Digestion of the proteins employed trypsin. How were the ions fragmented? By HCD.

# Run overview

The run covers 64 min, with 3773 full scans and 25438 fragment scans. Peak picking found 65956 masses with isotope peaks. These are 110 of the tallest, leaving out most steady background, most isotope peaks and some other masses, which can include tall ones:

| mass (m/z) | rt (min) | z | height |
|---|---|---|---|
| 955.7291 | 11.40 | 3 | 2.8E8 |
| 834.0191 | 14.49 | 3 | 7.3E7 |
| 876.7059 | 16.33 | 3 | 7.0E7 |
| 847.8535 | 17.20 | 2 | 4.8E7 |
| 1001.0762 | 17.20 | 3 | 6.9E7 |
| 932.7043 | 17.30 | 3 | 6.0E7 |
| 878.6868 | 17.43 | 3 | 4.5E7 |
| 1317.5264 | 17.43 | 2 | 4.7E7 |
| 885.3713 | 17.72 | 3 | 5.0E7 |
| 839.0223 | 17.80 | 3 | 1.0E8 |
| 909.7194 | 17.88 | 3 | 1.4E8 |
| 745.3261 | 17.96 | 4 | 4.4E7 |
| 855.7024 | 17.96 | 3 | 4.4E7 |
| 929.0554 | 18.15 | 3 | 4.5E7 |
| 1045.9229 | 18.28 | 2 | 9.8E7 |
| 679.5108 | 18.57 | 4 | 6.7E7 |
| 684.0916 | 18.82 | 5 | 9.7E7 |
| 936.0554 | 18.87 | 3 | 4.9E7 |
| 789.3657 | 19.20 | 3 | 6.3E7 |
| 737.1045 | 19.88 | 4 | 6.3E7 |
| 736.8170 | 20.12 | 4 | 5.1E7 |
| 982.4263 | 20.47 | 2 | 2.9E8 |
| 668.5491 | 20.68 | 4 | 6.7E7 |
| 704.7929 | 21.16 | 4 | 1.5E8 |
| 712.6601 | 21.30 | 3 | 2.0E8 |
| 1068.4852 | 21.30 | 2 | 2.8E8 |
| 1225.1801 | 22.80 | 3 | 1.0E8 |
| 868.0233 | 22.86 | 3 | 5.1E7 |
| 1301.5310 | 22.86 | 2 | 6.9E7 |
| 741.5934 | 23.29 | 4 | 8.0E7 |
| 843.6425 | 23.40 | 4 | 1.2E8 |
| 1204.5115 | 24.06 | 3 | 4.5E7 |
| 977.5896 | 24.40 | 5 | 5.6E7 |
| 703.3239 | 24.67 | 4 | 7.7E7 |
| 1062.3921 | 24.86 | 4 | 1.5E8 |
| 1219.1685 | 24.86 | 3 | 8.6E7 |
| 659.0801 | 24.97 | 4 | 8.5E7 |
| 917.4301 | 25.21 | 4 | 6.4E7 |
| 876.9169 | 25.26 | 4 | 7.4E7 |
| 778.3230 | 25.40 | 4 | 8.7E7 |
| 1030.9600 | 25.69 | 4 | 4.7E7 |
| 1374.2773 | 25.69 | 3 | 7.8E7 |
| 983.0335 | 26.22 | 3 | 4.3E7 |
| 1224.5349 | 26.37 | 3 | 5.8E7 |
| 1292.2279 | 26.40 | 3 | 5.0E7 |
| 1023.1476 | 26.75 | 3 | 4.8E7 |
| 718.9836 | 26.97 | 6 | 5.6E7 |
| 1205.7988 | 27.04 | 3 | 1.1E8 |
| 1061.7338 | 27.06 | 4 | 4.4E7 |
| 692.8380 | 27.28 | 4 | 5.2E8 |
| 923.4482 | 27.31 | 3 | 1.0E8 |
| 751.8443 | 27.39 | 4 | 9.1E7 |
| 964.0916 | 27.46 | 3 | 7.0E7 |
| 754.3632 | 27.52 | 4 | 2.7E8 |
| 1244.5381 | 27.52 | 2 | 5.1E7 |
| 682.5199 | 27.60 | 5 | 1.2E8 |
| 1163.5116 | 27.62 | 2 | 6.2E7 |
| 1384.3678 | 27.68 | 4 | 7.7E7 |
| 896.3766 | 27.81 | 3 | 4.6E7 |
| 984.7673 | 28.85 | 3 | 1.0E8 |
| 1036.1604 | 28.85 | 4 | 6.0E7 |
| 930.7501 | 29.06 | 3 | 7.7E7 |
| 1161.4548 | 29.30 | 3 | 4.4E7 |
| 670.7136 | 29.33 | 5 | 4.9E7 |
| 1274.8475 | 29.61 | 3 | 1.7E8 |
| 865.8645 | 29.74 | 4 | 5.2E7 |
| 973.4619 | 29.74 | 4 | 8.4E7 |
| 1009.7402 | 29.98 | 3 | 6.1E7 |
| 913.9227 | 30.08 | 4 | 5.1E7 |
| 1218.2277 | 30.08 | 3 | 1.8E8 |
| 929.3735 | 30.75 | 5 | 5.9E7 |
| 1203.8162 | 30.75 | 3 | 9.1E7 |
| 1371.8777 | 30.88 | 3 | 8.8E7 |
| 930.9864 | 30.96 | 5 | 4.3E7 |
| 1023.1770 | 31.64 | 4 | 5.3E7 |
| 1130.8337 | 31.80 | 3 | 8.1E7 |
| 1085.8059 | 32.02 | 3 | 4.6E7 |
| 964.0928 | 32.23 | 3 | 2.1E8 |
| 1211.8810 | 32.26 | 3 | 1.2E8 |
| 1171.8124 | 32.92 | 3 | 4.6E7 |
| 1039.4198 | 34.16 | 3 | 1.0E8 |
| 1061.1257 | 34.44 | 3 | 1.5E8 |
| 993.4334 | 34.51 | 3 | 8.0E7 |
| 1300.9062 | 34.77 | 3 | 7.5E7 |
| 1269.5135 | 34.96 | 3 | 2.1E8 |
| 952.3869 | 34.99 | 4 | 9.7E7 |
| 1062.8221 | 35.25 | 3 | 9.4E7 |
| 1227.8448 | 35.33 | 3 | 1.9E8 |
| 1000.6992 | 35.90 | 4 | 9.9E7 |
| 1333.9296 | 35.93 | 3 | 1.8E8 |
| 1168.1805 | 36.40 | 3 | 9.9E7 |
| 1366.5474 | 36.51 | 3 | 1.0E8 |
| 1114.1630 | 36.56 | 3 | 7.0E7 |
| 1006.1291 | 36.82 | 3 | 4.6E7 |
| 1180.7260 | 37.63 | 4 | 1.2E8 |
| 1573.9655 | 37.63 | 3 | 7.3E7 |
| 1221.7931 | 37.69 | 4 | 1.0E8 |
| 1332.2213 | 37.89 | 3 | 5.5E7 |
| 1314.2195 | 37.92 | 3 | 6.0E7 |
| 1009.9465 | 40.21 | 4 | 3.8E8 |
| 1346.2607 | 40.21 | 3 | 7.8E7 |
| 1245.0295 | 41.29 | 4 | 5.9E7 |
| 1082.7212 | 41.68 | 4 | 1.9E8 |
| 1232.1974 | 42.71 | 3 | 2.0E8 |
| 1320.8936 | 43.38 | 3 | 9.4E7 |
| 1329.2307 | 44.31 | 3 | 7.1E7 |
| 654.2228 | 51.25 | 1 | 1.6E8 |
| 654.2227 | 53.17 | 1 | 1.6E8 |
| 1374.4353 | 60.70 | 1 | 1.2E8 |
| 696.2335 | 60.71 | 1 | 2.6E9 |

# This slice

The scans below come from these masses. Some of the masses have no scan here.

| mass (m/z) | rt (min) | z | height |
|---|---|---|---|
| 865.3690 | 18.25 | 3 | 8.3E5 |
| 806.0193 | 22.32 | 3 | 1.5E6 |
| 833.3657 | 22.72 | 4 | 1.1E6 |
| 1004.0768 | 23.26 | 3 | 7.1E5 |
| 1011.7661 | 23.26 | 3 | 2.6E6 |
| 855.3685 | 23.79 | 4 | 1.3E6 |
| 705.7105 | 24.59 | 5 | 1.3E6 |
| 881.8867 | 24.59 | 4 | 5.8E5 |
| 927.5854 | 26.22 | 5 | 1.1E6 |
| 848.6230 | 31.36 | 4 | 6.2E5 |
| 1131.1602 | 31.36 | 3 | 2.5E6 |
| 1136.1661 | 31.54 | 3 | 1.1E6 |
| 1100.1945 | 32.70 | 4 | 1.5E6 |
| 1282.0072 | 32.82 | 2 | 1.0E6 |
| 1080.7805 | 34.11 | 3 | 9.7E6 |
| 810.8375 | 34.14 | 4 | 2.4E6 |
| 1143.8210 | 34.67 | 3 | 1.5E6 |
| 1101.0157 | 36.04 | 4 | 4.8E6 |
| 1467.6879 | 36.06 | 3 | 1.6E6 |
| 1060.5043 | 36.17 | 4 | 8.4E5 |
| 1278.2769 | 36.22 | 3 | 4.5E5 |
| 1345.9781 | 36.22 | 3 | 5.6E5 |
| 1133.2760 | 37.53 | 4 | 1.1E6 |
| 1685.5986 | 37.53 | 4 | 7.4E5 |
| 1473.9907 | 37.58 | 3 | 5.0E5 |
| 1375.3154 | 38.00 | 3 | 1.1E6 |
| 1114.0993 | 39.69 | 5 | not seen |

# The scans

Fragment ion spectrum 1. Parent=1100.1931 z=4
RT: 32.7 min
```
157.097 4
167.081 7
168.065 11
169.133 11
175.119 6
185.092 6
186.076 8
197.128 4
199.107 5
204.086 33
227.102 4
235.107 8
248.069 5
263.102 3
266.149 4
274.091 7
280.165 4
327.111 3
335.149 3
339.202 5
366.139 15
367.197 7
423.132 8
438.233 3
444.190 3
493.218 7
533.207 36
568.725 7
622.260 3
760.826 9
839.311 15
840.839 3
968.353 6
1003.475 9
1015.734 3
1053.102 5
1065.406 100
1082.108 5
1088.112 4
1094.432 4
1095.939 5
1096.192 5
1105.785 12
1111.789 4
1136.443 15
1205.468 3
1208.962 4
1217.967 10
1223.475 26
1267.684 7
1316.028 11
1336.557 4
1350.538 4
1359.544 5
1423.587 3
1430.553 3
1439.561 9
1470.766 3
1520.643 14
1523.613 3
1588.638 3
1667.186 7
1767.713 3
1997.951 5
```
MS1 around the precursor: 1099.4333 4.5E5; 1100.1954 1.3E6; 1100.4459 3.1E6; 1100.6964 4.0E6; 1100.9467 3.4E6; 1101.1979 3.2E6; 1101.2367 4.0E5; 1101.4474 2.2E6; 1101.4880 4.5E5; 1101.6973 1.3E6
Best candidate: DFC(+57.02)PLQC(+57.02)PAHSHYELC(+57.02)GDSC(+57.02)PVSC(+57.02)PSLSAPEGC(+57.02)ESAC(+57.02)R (confidence 0.90)
Fragment annotation: {"157.10": "internal PS-CO", "167.08": "internal PS-H2O", "169.13": "internal PV-CO", "175.12": "y1", "185.09": "internal PS", "197.13": "internal PV", "199.11": "internal PE-CO", "227.10": "internal PE", "235.11": "a2", "248.07": "internal SC(+57.02)", "263.10": "b2", "335.15": "y2", "339.20": "internal PLQ", "423.13": "b3", "444.19": "internal SC(+57.02)PV", "493.22": "y4", "533.21": "y9²⁺", "568.73": "y10²⁺", "622.26": "y5", "760.83": "y14²⁺", "839.31": "y7", "840.84": "y15²⁺", "968.35": "y8", "1065.41": "y9", "1088.11": "b28³⁺", "1094.43": "b18²⁺", "1095.94": "prec-NH3⁴⁺", "1096.19": "prec-NH3⁴⁺ 13C", "1111.79": "b29³⁺", "1136.44": "y10", "1205.47": "y11-H2O", "1208.96": "b20-H2O²⁺", "1217.97": "b20²⁺", "1223.48": "y11", "1316.03": "b22²⁺", "1336.56": "y12", "1350.54": "b23-H2O²⁺", "1359.54": "b23²⁺", "1423.59": "y13", "1430.55": "b24-H2O²⁺", "1439.56": "b24²⁺", "1520.64": "y14", "1667.19": "b29²⁺", "1767.71": "y16"}

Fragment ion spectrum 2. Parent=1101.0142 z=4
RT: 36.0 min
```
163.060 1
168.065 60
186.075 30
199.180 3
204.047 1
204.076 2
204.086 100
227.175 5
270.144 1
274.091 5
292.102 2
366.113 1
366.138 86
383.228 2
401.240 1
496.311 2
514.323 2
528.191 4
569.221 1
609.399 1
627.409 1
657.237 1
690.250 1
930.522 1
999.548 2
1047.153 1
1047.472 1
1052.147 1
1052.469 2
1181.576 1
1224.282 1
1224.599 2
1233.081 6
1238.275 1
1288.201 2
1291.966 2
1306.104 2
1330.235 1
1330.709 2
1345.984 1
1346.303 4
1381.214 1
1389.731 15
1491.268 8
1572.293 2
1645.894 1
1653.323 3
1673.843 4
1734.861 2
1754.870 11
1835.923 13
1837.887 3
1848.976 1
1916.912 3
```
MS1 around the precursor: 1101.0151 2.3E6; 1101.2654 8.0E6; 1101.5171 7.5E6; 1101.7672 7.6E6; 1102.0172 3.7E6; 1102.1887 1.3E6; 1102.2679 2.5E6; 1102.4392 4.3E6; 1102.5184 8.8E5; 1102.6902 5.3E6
Best candidate: not identified

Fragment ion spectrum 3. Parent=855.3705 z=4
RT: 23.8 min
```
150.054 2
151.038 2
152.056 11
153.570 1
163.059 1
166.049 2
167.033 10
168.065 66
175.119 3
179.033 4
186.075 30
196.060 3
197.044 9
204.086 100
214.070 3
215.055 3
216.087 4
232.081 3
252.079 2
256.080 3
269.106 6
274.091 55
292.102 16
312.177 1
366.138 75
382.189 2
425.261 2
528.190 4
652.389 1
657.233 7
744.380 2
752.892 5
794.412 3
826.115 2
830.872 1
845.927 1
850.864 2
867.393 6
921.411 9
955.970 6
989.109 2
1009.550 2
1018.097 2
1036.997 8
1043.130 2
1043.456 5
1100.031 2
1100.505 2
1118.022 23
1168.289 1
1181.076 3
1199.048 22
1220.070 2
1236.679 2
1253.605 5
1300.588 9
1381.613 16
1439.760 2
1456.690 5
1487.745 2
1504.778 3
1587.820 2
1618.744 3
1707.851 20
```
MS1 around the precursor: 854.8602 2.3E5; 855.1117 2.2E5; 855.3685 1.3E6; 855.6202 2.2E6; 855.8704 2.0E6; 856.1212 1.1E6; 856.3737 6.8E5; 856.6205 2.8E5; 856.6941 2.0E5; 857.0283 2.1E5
Best candidate: MHLN(+1913.68)GSNVQVLHR (confidence 0.90)
Fragment annotation: {"168.07": "ox HexNAc-2H2O", "175.12": "y1", "186.08": "ox HexNAc-H2O", "204.09": "ox HexNAc", "269.11": "b2", "274.09": "ox NeuAc-H2O", "292.10": "ox NeuAc", "312.18": "y2", "366.14": "ox HexHexNAc", "382.19": "b3", "425.26": "y3", "528.19": "ox Hex2HexNAc", "652.39": "y5", "657.23": "ox HexHexNAcNeuAc", "752.89": "Y0²⁺", "955.97": "Y2²⁺", "1009.55": "y9", "1037.00": "Y3²⁺", "1118.02": "Y4²⁺", "1199.05": "Y5²⁺", "1236.68": "y11", "1504.78": "Y0", "1707.85": "Y1"}

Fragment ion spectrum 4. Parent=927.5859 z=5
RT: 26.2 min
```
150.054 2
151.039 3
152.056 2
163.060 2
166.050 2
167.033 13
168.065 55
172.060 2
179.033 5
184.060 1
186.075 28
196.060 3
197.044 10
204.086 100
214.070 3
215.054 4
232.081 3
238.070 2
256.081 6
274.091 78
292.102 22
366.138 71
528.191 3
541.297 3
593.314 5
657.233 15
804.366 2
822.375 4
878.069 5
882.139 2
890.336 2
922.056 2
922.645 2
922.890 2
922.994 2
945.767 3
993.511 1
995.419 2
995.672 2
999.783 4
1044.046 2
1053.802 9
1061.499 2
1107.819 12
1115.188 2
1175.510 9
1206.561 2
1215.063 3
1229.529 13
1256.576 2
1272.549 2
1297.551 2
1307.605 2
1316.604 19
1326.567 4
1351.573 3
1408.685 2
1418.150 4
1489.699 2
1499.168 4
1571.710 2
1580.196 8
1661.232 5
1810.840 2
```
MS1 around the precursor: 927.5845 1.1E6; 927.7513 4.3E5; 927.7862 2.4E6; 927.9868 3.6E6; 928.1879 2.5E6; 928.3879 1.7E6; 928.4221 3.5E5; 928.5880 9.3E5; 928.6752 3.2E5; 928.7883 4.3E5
Best candidate: unidentified

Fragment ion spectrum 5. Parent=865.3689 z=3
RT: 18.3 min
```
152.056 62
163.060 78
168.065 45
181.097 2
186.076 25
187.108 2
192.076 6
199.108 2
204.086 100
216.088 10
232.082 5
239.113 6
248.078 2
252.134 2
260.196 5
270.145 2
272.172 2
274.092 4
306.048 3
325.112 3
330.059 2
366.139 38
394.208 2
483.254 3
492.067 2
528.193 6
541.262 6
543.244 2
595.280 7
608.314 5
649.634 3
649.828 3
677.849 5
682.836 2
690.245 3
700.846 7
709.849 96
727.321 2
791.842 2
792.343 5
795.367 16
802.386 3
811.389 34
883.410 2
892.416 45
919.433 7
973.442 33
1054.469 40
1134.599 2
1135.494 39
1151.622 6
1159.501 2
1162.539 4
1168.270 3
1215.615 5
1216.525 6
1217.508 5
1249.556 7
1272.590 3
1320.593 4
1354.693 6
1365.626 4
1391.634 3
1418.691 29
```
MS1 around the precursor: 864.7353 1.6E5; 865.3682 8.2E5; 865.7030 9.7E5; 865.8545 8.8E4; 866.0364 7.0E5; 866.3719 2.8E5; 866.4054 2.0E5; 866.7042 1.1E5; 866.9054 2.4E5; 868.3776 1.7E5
Best candidate: HTNM(+15.99)N(+1378.48)LTQLK (confidence 0.90)
Fragment annotation: {"168.07": "ox HexNAc-2H2O", "186.08": "ox HexNAc-H2O", "204.09": "ox HexNAc", "239.11": "b2", "260.20": "y2", "366.14": "ox HexHexNAc", "528.19": "ox Hex2HexNAc", "541.26": "Y2³⁺", "595.28": "Y3³⁺", "608.31": "Y0²⁺", "709.85": "Y1²⁺", "727.32": "b6", "811.39": "Y2²⁺", "892.42": "Y3²⁺", "973.44": "Y4²⁺", "1054.47": "Y5²⁺", "1215.62": "Y0", "1418.69": "Y1"}

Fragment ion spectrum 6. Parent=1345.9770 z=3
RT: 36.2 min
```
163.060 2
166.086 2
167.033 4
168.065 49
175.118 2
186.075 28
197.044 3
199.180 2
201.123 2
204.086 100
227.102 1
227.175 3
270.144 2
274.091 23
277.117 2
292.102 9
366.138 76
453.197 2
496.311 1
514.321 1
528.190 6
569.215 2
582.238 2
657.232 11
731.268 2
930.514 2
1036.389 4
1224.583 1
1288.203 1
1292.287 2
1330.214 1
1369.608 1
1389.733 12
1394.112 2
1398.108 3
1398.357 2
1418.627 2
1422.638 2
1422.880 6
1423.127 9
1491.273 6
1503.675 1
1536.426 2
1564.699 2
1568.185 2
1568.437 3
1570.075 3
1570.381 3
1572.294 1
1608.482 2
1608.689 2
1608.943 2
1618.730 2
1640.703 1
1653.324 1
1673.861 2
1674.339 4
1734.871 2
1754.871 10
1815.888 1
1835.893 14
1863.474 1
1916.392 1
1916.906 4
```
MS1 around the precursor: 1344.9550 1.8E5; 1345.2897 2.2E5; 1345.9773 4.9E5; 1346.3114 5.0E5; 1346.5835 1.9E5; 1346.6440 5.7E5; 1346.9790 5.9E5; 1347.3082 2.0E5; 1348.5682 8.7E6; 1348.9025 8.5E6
Best candidate: unassigned

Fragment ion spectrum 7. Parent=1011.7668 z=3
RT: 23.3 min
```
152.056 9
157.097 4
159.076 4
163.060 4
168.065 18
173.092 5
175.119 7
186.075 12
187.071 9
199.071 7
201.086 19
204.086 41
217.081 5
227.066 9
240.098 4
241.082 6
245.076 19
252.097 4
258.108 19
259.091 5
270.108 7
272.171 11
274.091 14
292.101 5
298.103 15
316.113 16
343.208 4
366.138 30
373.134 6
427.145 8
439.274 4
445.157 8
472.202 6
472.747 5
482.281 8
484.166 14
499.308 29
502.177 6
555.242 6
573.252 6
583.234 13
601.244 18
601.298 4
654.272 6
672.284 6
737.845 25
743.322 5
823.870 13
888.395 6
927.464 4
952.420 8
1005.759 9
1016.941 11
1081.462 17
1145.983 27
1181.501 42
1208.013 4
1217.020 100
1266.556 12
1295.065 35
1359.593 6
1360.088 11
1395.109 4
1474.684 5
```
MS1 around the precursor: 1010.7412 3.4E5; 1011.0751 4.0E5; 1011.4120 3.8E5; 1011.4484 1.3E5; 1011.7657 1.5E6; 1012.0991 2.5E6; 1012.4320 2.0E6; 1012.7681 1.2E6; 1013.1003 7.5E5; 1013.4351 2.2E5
Best candidate: EDAEGVAAEEEQEGDSGEQETGATDARPR (confidence 0.99)
Fragment annotation: {"157.10": "internal GV", "159.08": "internal TG", "173.09": "internal AT", "175.12": "y1", "187.07": "internal DA", "201.09": "internal AE", "217.08": "a2", "227.07": "b2-H2O", "240.10": "internal EQ-H2O", "241.08": "internal EE-H2O", "245.08": "b2", "258.11": "internal EQ", "259.09": "internal EE", "272.17": "y2", "298.10": "b3-H2O", "316.11": "b3", "373.13": "internal DAEG", "427.15": "b4-H2O", "445.16": "b4", "472.75": "y9²⁺", "482.28": "y4-NH3", "484.17": "b5-H2O", "499.31": "y4", "502.18": "b5", "573.25": "a6", "583.23": "b6-H2O", "601.24": "b6", "601.30": "y11²⁺", "654.27": "b7-H2O", "672.28": "b7", "737.85": "y14²⁺", "743.32": "b8", "823.87": "y16²⁺", "888.40": "y17²⁺", "927.46": "y9-NH3", "952.42": "y18²⁺", "1005.76": "prec-H2O³⁺", "1016.94": "y19²⁺", "1081.46": "y20²⁺", "1145.98": "y21²⁺", "1181.50": "y22²⁺", "1208.01": "y23-H2O²⁺", "1217.02": "y23²⁺", "1266.56": "y24²⁺", "1295.07": "y25²⁺", "1359.59": "y26²⁺", "1360.09": "y26²⁺ 13C", "1395.11": "y27²⁺", "1474.68": "y14"}

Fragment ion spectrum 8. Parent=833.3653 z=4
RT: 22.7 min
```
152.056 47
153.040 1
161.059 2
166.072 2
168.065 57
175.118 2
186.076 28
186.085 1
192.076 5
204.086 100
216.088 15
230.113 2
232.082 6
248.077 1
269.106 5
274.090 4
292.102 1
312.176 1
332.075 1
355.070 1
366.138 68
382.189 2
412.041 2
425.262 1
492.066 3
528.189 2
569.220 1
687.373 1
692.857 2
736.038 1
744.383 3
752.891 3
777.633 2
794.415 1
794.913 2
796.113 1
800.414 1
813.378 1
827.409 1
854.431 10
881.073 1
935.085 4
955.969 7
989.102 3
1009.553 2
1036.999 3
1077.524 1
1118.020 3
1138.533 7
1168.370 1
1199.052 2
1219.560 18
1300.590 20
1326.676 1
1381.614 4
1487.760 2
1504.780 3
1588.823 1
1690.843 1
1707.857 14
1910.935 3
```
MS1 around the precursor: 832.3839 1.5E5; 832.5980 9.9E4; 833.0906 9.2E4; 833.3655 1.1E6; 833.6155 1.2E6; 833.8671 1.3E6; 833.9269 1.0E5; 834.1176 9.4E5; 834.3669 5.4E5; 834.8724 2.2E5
Best candidate: MHLNGSNVQVLHR plus an N-glycan near 1826 Da; its composition is open (confidence 0.90)
Fragment annotation: {"168.07": "ox HexNAc-2H2O", "175.12": "y1", "186.08": "ox HexNAc-H2O", "204.09": "ox HexNAc", "269.11": "b2", "312.18": "y2", "366.14": "ox HexHexNAc", "382.19": "b3", "425.26": "y3", "528.19": "ox Hex2HexNAc", "687.37": "y12²⁺", "752.89": "Y0²⁺", "854.43": "Y1²⁺", "955.97": "Y2²⁺", "1009.55": "y9", "1037.00": "Y3²⁺", "1118.02": "Y4²⁺", "1199.05": "Y5²⁺", "1504.78": "Y0", "1707.86": "Y1", "1910.94": "Y2"}

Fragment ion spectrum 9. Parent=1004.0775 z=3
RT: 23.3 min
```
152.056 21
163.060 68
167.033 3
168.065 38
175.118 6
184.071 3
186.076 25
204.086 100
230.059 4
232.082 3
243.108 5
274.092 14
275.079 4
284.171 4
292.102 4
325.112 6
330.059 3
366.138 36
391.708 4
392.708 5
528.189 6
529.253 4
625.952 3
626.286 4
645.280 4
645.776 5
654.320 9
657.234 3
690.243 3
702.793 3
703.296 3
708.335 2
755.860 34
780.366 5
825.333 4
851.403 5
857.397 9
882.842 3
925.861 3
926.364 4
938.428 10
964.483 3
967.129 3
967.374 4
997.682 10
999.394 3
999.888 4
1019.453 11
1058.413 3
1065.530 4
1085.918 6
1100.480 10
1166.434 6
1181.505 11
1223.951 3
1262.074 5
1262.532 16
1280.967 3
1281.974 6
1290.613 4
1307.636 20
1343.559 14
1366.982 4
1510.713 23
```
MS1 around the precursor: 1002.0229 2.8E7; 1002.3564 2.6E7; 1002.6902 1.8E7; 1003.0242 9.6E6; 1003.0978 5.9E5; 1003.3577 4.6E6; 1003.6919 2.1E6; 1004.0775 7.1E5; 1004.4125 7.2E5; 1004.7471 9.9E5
Best candidate: NQTLAGEYFHK carrying about 1703 Da of N-glycan of unsettled composition (confidence 0.90)
Fragment annotation: {"168.07": "ox HexNAc-2H2O", "186.08": "ox HexNAc-H2O", "204.09": "ox HexNAc", "243.11": "b2", "284.17": "y2", "366.14": "ox HexHexNAc", "528.19": "ox Hex2HexNAc", "625.95": "Y3³⁺", "626.29": "Y3³⁺ 13C", "654.32": "Y0²⁺", "755.86": "Y1²⁺", "780.37": "y6", "851.40": "y7", "857.40": "Y2²⁺", "938.43": "Y3²⁺", "964.48": "y8", "1019.45": "Y4²⁺", "1065.53": "y9", "1100.48": "Y5²⁺", "1307.64": "Y0", "1510.71": "Y1"}

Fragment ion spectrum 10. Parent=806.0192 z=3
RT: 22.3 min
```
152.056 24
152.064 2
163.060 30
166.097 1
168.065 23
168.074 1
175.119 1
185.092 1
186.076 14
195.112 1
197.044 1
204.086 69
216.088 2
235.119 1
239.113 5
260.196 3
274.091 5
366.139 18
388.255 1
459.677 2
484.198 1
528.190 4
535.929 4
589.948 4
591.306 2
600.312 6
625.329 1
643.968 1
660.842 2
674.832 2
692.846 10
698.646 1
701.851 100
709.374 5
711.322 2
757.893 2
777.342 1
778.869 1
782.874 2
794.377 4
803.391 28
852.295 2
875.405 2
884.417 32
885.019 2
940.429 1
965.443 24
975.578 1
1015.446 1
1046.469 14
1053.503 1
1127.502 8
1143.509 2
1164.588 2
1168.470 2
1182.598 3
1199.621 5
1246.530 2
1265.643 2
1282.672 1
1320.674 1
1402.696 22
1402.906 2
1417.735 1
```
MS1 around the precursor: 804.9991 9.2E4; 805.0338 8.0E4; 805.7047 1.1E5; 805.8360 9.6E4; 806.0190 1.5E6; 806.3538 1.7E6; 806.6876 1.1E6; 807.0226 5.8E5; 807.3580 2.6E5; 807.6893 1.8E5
Best candidate: HTNMN(+1216.42)LTQLK (confidence 0.90)
Fragment annotation: {"168.07": "ox HexNAc-2H2O", "168.07": "b3-H2O²⁺", "186.08": "ox HexNAc-H2O", "204.09": "ox HexNAc", "239.11": "b2", "260.20": "y2", "366.14": "ox HexHexNAc", "388.26": "y3", "484.20": "b4", "528.19": "ox Hex2HexNAc", "535.93": "Y2³⁺", "589.95": "Y3³⁺", "600.31": "Y0²⁺", "643.97": "Y4³⁺", "701.85": "Y1²⁺", "711.32": "b6", "803.39": "Y2²⁺", "884.42": "Y3²⁺", "940.43": "b8", "965.44": "Y4²⁺", "1046.47": "Y5²⁺", "1053.50": "b9", "1199.62": "Y0", "1402.70": "Y1"}

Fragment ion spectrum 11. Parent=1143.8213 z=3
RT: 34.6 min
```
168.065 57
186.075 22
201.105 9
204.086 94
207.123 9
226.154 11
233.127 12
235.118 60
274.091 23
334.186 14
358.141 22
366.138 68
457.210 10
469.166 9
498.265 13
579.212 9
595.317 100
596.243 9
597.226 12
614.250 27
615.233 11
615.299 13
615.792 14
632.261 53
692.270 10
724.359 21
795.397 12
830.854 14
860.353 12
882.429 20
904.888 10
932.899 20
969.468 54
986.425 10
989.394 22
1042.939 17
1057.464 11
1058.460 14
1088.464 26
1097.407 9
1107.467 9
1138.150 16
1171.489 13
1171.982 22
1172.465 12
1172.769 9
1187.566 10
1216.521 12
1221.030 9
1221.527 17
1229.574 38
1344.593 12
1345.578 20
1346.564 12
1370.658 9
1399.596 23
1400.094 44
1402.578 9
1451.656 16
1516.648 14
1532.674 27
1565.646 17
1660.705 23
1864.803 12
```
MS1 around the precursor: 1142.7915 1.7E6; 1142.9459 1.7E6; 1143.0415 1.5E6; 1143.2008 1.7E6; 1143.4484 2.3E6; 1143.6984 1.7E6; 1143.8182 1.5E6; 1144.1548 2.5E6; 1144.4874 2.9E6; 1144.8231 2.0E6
Best candidate: QGSGSSQPMEVQEGYGFGSGDDPYSSAEPHVSGV (confidence 0.98)
Fragment annotation: {"207.12": "internal PH-CO", "235.12": "internal PH", "334.19": "internal PHV", "358.14": "internal PME", "457.21": "internal PMEV", "498.27": "y5", "595.32": "y6", "614.25": "b7-H2O", "615.23": "b7-NH3", "632.26": "b7", "724.36": "y7", "795.40": "y8", "830.85": "y17²⁺", "860.35": "b9", "882.43": "y9", "932.90": "y19²⁺", "969.47": "y10", "989.39": "b10", "1042.94": "y21²⁺", "1088.46": "b11", "1107.47": "y22²⁺", "1138.15": "prec-NH3³⁺", "1171.49": "y23²⁺", "1171.98": "y23²⁺ 13C", "1216.52": "b12", "1221.03": "y24²⁺", "1221.53": "y24²⁺ 13C", "1229.57": "y12", "1344.59": "y13", "1399.60": "y27²⁺", "1400.09": "y27²⁺ 13C", "1402.58": "b14", "1516.65": "y15", "1565.65": "b15", "1660.71": "y17", "1864.80": "y19"}

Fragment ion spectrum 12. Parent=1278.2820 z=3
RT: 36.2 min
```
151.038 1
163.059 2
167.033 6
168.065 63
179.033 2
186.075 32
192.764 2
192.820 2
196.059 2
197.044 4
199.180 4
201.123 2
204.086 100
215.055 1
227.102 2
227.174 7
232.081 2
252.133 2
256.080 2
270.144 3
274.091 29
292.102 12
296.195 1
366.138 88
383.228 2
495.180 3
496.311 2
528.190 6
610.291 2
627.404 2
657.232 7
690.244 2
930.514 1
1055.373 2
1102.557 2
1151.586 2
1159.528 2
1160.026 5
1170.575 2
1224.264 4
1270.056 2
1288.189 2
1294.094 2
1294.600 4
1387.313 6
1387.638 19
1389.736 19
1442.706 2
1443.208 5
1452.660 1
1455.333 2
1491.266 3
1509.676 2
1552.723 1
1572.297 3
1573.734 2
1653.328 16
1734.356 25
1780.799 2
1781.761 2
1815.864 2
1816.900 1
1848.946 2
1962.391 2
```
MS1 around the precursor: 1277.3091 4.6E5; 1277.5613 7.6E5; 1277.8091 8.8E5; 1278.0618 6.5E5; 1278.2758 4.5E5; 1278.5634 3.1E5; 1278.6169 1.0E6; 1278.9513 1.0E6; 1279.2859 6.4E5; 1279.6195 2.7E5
Best candidate: unassigned

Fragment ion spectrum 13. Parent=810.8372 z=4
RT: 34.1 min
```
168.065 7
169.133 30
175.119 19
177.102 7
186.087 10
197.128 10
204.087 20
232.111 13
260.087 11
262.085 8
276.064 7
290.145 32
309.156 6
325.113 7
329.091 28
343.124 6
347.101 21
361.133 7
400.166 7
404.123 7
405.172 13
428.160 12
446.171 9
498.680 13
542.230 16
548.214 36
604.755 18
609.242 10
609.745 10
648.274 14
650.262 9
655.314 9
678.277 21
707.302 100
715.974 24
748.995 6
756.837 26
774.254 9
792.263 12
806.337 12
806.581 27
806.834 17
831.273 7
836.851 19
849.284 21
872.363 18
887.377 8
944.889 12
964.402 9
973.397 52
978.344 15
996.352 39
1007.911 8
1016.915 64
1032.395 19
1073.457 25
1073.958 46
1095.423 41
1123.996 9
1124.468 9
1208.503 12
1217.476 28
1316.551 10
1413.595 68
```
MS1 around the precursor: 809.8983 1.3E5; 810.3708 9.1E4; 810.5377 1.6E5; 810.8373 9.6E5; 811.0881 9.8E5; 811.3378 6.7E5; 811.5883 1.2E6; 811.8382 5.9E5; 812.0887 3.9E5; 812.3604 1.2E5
Best candidate: EGC(+57.02)VC(+57.02)DAGFVLSGDTC(+57.02)VPVGQC(+57.02)GC(+57.02)LHDDR (confidence 0.99)
Fragment annotation: {"169.13": "internal VP-CO", "175.12": "y1", "186.09": "internal GQ", "197.13": "internal VP", "260.09": "internal SGD", "262.09": "internal TC(+57.02)", "276.06": "internal C(+57.02)D", "290.15": "y2", "329.09": "b3-H2O", "347.10": "b3", "361.13": "internal SGDT", "404.12": "internal C(+57.02)DAG", "405.17": "y3", "428.16": "b4-H2O", "446.17": "b4", "542.23": "y4", "609.24": "y10²⁺", "609.75": "y10²⁺ 13C", "650.26": "y11-NH3²⁺", "655.31": "y5", "678.28": "y18³⁺", "707.30": "y12²⁺", "715.97": "y19³⁺", "749.00": "y20³⁺", "756.84": "y13²⁺", "774.25": "b7-H2O", "792.26": "b7", "806.34": "prec-H2O⁴⁺", "806.58": "prec-NH3⁴⁺", "806.83": "prec-NH3⁴⁺ 13C", "831.27": "b8-H2O", "836.85": "y14²⁺", "849.28": "b8", "872.36": "y7", "887.38": "y15²⁺", "944.89": "y16²⁺", "964.40": "y17-H2O²⁺", "973.40": "y17²⁺", "978.34": "b9-H2O", "996.35": "b9", "1007.91": "y18-H2O²⁺", "1016.92": "y18²⁺", "1032.40": "y8", "1073.46": "y19²⁺", "1073.96": "y19²⁺ 13C", "1095.42": "b10", "1208.50": "b11", "1217.48": "y10", "1316.55": "y11", "1413.60": "y12"}

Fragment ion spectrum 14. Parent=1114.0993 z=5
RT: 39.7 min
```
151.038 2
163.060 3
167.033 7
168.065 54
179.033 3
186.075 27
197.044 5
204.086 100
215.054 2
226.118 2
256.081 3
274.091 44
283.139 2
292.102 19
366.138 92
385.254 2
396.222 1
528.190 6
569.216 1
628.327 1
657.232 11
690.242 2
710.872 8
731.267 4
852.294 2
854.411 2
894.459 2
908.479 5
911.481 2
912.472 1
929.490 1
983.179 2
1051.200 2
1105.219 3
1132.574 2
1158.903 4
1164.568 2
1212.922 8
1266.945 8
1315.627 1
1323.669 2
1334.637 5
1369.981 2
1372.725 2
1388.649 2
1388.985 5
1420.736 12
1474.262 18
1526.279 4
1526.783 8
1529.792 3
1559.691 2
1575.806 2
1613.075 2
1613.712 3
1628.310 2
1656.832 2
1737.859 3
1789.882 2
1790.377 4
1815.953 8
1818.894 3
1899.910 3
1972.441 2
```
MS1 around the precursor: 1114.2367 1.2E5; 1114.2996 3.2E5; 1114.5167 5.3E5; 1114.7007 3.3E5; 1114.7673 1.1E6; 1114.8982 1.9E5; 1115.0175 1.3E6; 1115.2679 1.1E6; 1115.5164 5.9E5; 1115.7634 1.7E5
Best candidate: none found

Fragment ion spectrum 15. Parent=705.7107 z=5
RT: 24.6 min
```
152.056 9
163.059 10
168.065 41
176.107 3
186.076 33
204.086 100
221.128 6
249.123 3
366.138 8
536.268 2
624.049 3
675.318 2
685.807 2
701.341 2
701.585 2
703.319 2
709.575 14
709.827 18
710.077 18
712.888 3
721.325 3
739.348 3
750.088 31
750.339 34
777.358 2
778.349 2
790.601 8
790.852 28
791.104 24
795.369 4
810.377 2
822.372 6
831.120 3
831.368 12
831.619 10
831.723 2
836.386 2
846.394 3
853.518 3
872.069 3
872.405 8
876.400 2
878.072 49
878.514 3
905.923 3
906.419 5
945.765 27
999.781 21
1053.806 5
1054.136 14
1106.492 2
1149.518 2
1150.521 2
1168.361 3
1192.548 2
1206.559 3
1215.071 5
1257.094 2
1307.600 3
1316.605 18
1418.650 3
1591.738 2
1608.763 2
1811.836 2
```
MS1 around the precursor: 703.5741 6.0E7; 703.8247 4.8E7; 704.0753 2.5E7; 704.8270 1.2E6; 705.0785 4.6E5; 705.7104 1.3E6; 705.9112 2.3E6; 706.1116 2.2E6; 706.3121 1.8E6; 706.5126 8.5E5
Best candidate: FTFTSHTPGEHQIC(+57.02)LHSN(+1095.40)STK (confidence 0.90)
Fragment annotation: {"168.07": "ox HexNAc-2H2O", "186.08": "ox HexNAc-H2O", "204.09": "ox HexNAc", "221.13": "a2", "249.12": "b2", "366.14": "ox HexHexNAc", "536.27": "y5", "685.81": "b12²⁺", "703.32": "b6-H2O", "709.58": "Y2⁴⁺", "709.83": "Y2⁴⁺ 13C", "710.08": "Y2⁴⁺ 13C2", "721.33": "b6", "750.09": "Y3⁴⁺", "750.34": "Y3⁴⁺ 13C", "790.60": "Y4⁴⁺", "790.85": "Y4⁴⁺ 13C", "791.10": "Y4⁴⁺ 13C2", "795.37": "y14-H2O²⁺", "810.38": "Y0³⁺", "822.37": "b7", "831.12": "Y5⁴⁺", "846.39": "y15-NH3²⁺", "878.07": "Y1³⁺", "945.77": "Y2³⁺", "999.78": "Y3³⁺", "1053.81": "Y4³⁺", "1054.14": "Y4³⁺ 13C", "1215.07": "Y0²⁺", "1307.60": "y11-NH3", "1316.61": "Y1²⁺"}

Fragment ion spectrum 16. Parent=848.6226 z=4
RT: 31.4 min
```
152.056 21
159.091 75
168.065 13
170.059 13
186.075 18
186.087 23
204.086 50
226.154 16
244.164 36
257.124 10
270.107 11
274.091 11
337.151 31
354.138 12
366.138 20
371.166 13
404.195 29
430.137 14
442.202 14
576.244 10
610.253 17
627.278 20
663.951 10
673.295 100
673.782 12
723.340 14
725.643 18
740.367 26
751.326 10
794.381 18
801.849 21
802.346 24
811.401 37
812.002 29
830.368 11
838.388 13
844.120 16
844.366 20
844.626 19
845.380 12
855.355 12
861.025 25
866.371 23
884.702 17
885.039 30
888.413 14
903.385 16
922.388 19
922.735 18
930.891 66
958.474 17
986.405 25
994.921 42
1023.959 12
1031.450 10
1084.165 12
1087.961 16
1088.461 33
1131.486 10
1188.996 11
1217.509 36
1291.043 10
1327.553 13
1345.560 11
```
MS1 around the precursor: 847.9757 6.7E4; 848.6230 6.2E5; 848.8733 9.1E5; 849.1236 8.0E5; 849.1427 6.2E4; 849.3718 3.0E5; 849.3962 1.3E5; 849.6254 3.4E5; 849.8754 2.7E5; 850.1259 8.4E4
Best candidate: GGGQAANALAFGN(+0.98)SWQEETRPGC(+57.02)GATEPGDC(+57.02)PK (confidence 0.98)
Fragment annotation: {"159.09": "imm. W", "186.09": "internal GQ", "226.15": "y2-H2O", "244.16": "y2", "257.12": "internal GQA", "270.11": "internal PGD", "337.15": "y6²⁺", "354.14": "b5-NH3", "371.17": "b5", "404.20": "y3", "430.14": "internal PGDC(+57.02)", "442.20": "b6", "576.24": "y5", "610.25": "b8-NH3", "627.28": "b8", "673.30": "y6", "723.34": "b9-NH3", "725.64": "y19³⁺", "740.37": "b9", "751.33": "y14²⁺", "794.38": "b10-NH3", "801.85": "y15²⁺", "802.35": "y15²⁺ 13C", "811.40": "b10", "812.00": "y22³⁺", "844.12": "prec-H2O⁴⁺", "844.37": "prec-NH3⁴⁺", "861.03": "y23³⁺", "866.37": "y16²⁺", "884.70": "y24³⁺", "885.04": "y24³⁺ 13C", "903.39": "y8", "930.89": "y17²⁺", "958.47": "b11", "986.41": "y18-NH3²⁺", "994.92": "y18²⁺", "1023.96": "b20²⁺", "1031.45": "y10", "1087.96": "y19²⁺", "1088.46": "y19²⁺ 13C", "1131.49": "y20²⁺", "1189.00": "y21²⁺", "1217.51": "y22²⁺", "1291.04": "y23²⁺"}

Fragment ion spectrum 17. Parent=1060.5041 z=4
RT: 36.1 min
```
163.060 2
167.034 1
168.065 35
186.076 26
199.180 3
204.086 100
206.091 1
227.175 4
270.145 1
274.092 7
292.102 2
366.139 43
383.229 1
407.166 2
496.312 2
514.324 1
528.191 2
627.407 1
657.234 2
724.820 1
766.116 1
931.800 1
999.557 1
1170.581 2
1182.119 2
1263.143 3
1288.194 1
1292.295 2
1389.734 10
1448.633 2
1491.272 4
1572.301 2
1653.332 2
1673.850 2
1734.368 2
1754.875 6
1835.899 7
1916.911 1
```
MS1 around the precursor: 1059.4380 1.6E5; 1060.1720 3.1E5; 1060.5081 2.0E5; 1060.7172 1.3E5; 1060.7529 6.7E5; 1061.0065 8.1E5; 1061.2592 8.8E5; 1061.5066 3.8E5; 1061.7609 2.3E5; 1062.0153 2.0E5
Best candidate: none found

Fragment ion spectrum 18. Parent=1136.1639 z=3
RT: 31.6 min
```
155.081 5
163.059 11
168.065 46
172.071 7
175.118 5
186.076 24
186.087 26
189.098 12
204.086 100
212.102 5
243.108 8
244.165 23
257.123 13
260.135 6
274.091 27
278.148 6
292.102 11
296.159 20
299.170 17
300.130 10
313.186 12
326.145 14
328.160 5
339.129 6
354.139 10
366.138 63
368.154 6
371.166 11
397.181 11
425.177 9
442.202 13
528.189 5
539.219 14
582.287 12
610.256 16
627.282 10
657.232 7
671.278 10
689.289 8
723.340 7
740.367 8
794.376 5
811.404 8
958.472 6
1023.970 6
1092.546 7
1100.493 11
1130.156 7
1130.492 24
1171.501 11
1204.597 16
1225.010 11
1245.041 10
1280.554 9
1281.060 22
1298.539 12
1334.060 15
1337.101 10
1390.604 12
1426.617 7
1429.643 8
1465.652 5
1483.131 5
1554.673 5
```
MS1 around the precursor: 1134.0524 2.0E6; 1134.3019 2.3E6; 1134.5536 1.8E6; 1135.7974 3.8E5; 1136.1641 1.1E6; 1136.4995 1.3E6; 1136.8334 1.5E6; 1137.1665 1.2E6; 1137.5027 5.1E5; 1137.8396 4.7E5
Best candidate: GGGQAANALAFGNSWQEETRPGC(+57.02)GATEP(+15.99)GDC(+57.02)PK (confidence 0.40)
Fragment annotation: {"172.07": "b3", "243.11": "internal GGQ", "244.17": "y2", "257.12": "internal GQA", "299.17": "internal NAL", "300.13": "b4", "328.16": "internal GQAA", "354.14": "b5-NH3", "371.17": "b5", "425.18": "b6-NH3", "442.20": "b6", "539.22": "b7-NH3", "610.26": "b8-NH3", "627.28": "b8", "671.28": "y6-H2O", "689.29": "y6", "723.34": "b9-NH3", "740.37": "b9", "794.38": "b10-NH3", "811.40": "b10", "958.47": "b11", "1130.16": "prec-H2O³⁺", "1130.49": "prec-NH3³⁺", "1225.01": "y22²⁺", "1298.54": "y23²⁺", "1334.06": "y24²⁺", "1390.60": "y25²⁺", "1483.13": "y27²⁺"}

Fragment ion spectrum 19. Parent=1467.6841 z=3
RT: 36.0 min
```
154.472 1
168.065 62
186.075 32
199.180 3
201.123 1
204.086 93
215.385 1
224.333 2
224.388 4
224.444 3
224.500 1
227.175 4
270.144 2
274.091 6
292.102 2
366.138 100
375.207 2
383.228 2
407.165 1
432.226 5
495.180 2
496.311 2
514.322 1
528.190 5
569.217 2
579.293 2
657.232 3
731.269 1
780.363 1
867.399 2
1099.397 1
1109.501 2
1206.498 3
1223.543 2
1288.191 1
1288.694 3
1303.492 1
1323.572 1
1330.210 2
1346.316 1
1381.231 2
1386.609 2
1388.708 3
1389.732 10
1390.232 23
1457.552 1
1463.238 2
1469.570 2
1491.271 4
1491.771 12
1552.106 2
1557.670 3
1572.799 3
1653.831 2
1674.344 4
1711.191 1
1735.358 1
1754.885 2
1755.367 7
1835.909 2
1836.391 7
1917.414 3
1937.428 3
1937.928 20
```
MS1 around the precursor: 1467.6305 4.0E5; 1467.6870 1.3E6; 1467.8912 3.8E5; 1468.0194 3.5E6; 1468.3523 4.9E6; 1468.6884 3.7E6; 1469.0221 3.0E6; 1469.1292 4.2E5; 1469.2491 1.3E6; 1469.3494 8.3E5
Best candidate: not identified

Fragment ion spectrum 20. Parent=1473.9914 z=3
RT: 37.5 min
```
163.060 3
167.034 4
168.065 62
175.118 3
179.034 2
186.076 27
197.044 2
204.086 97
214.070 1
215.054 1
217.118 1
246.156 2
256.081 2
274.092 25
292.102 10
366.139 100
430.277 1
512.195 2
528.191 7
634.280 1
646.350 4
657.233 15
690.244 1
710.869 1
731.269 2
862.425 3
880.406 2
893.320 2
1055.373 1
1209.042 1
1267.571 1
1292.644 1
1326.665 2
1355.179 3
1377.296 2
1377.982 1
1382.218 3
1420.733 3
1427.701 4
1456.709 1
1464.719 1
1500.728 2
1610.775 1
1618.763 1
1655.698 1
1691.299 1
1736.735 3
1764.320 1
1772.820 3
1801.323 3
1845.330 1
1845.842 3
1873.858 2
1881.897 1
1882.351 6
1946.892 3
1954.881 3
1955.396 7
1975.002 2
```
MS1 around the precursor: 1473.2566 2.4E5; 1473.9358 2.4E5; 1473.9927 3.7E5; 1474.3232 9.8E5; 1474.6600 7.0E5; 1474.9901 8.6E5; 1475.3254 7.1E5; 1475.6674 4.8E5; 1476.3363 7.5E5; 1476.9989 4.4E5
Best candidate: no confident match

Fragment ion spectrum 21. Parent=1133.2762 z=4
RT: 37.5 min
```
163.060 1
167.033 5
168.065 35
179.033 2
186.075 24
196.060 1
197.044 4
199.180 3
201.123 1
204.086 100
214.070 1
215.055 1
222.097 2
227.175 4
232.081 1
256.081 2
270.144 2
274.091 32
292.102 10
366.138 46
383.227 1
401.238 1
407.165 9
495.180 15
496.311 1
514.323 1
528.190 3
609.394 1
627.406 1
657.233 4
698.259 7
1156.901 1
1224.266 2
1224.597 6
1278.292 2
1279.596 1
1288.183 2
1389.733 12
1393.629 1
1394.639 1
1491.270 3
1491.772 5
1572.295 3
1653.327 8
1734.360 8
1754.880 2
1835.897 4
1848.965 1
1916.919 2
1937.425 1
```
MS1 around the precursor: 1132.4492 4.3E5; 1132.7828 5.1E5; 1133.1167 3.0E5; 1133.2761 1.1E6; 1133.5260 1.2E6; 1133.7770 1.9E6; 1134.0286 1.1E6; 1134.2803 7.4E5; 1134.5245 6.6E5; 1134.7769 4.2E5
Best candidate: unknown

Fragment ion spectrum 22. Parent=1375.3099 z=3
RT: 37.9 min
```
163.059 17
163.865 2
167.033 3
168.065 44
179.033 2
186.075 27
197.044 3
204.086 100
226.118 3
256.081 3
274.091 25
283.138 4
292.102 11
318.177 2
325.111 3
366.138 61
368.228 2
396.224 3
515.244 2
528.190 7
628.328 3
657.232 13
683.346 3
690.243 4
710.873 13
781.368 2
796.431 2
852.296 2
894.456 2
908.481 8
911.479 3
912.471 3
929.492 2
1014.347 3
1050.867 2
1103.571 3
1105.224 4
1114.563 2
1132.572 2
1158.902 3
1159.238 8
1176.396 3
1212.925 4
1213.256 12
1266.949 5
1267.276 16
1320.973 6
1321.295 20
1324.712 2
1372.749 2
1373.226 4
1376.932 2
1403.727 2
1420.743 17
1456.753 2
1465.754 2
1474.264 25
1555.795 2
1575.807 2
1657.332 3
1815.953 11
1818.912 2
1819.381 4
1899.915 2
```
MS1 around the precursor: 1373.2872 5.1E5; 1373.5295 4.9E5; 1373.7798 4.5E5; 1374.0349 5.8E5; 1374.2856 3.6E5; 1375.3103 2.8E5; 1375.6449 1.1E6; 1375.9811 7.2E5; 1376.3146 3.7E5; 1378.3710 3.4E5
Best candidate: IADTNITSIPQGLPPSLTELHLDGNK, glycosylated (about 1378 Da of glycan, composition uncertain), taking the precursor as the M+1 isotope peak (confidence 0.90)
Fragment annotation: {"168.07": "ox HexNAc-2H2O", "186.08": "ox HexNAc-H2O", "204.09": "ox HexNAc", "226.12": "internal PQ", "283.14": "internal PQG", "318.18": "y3", "366.14": "ox HexHexNAc", "396.22": "internal IPQG", "515.24": "b5", "528.19": "ox Hex2HexNAc", "628.33": "b6", "683.35": "y6", "710.87": "y13²⁺", "796.43": "y7", "908.48": "y17²⁺", "911.48": "b9-H2O", "912.47": "b9-NH3", "929.49": "b9", "1050.87": "Y2³⁺", "1158.90": "Y4³⁺", "1159.24": "Y4³⁺ 13C", "1212.93": "Y5³⁺", "1213.26": "Y5³⁺ 13C", "1324.71": "b13", "1420.74": "y13", "1474.26": "Y1²⁺", "1575.81": "Y2²⁺", "1815.95": "y17"}

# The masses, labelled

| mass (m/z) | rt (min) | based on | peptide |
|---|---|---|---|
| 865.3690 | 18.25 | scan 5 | HTNM(+15.99)N(+1378.48)LTQLK |
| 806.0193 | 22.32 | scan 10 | HTNMN(+1216.42)LTQLK |
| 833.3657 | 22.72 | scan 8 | MHLNGSNVQVLHR plus an N-glycan near 1826 Da; its composition is open |
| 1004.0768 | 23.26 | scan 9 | NQTLAGEYFHK carrying about 1703 Da of N-glycan of unsettled composition |
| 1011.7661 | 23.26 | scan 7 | EDAEGVAAEEEQEGDSGEQETGATDARPR |
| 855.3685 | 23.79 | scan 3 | MHLN(+1913.68)GSNVQVLHR |
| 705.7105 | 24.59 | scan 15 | FTFTSHTPGEHQIC(+57.02)LHSN(+1095.40)STK |
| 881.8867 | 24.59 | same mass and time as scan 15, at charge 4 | FTFTSHTPGEHQIC(+57.02)LHSN(+1095.40)STK |
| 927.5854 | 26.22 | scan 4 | no label |
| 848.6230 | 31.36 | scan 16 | GGGQAANALAFGN(+0.98)SWQEETRPGC(+57.02)GATEPGDC(+57.02)PK |
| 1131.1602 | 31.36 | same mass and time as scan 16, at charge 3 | GGGQAANALAFGN(+0.98)SWQEETRPGC(+57.02)GATEPGDC(+57.02)PK |
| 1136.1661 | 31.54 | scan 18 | GGGQAANALAFGNSWQEETRPGC(+57.02)GATEP(+15.99)GDC(+57.02)PK (only a guess) |
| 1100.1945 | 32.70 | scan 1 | DFC(+57.02)PLQC(+57.02)PAHSHYELC(+57.02)GDSC(+57.02)PVSC(+57.02)PSLSAPEGC(+57.02)ESAC(+57.02)R |
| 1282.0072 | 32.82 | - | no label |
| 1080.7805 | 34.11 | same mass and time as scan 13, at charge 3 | EGC(+57.02)VC(+57.02)DAGFVLSGDTC(+57.02)VPVGQC(+57.02)GC(+57.02)LHDDR |
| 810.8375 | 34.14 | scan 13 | EGC(+57.02)VC(+57.02)DAGFVLSGDTC(+57.02)VPVGQC(+57.02)GC(+57.02)LHDDR |
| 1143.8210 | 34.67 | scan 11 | QGSGSSQPMEVQEGYGFGSGDDPYSSAEPHVSGV |
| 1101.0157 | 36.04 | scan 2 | no label |
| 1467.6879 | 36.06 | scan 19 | no label |
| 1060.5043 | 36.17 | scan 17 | no label |
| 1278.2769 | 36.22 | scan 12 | no label |
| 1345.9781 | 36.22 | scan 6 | no label |
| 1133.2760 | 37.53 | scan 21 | no label |
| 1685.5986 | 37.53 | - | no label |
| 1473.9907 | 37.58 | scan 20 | no label |
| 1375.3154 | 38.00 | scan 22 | IADTNITSIPQGLPPSLTELHLDGNK plus an N-glycan near 1378 Da; its composition is open, taking the precursor as the M+1 isotope peak |
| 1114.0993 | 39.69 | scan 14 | no label |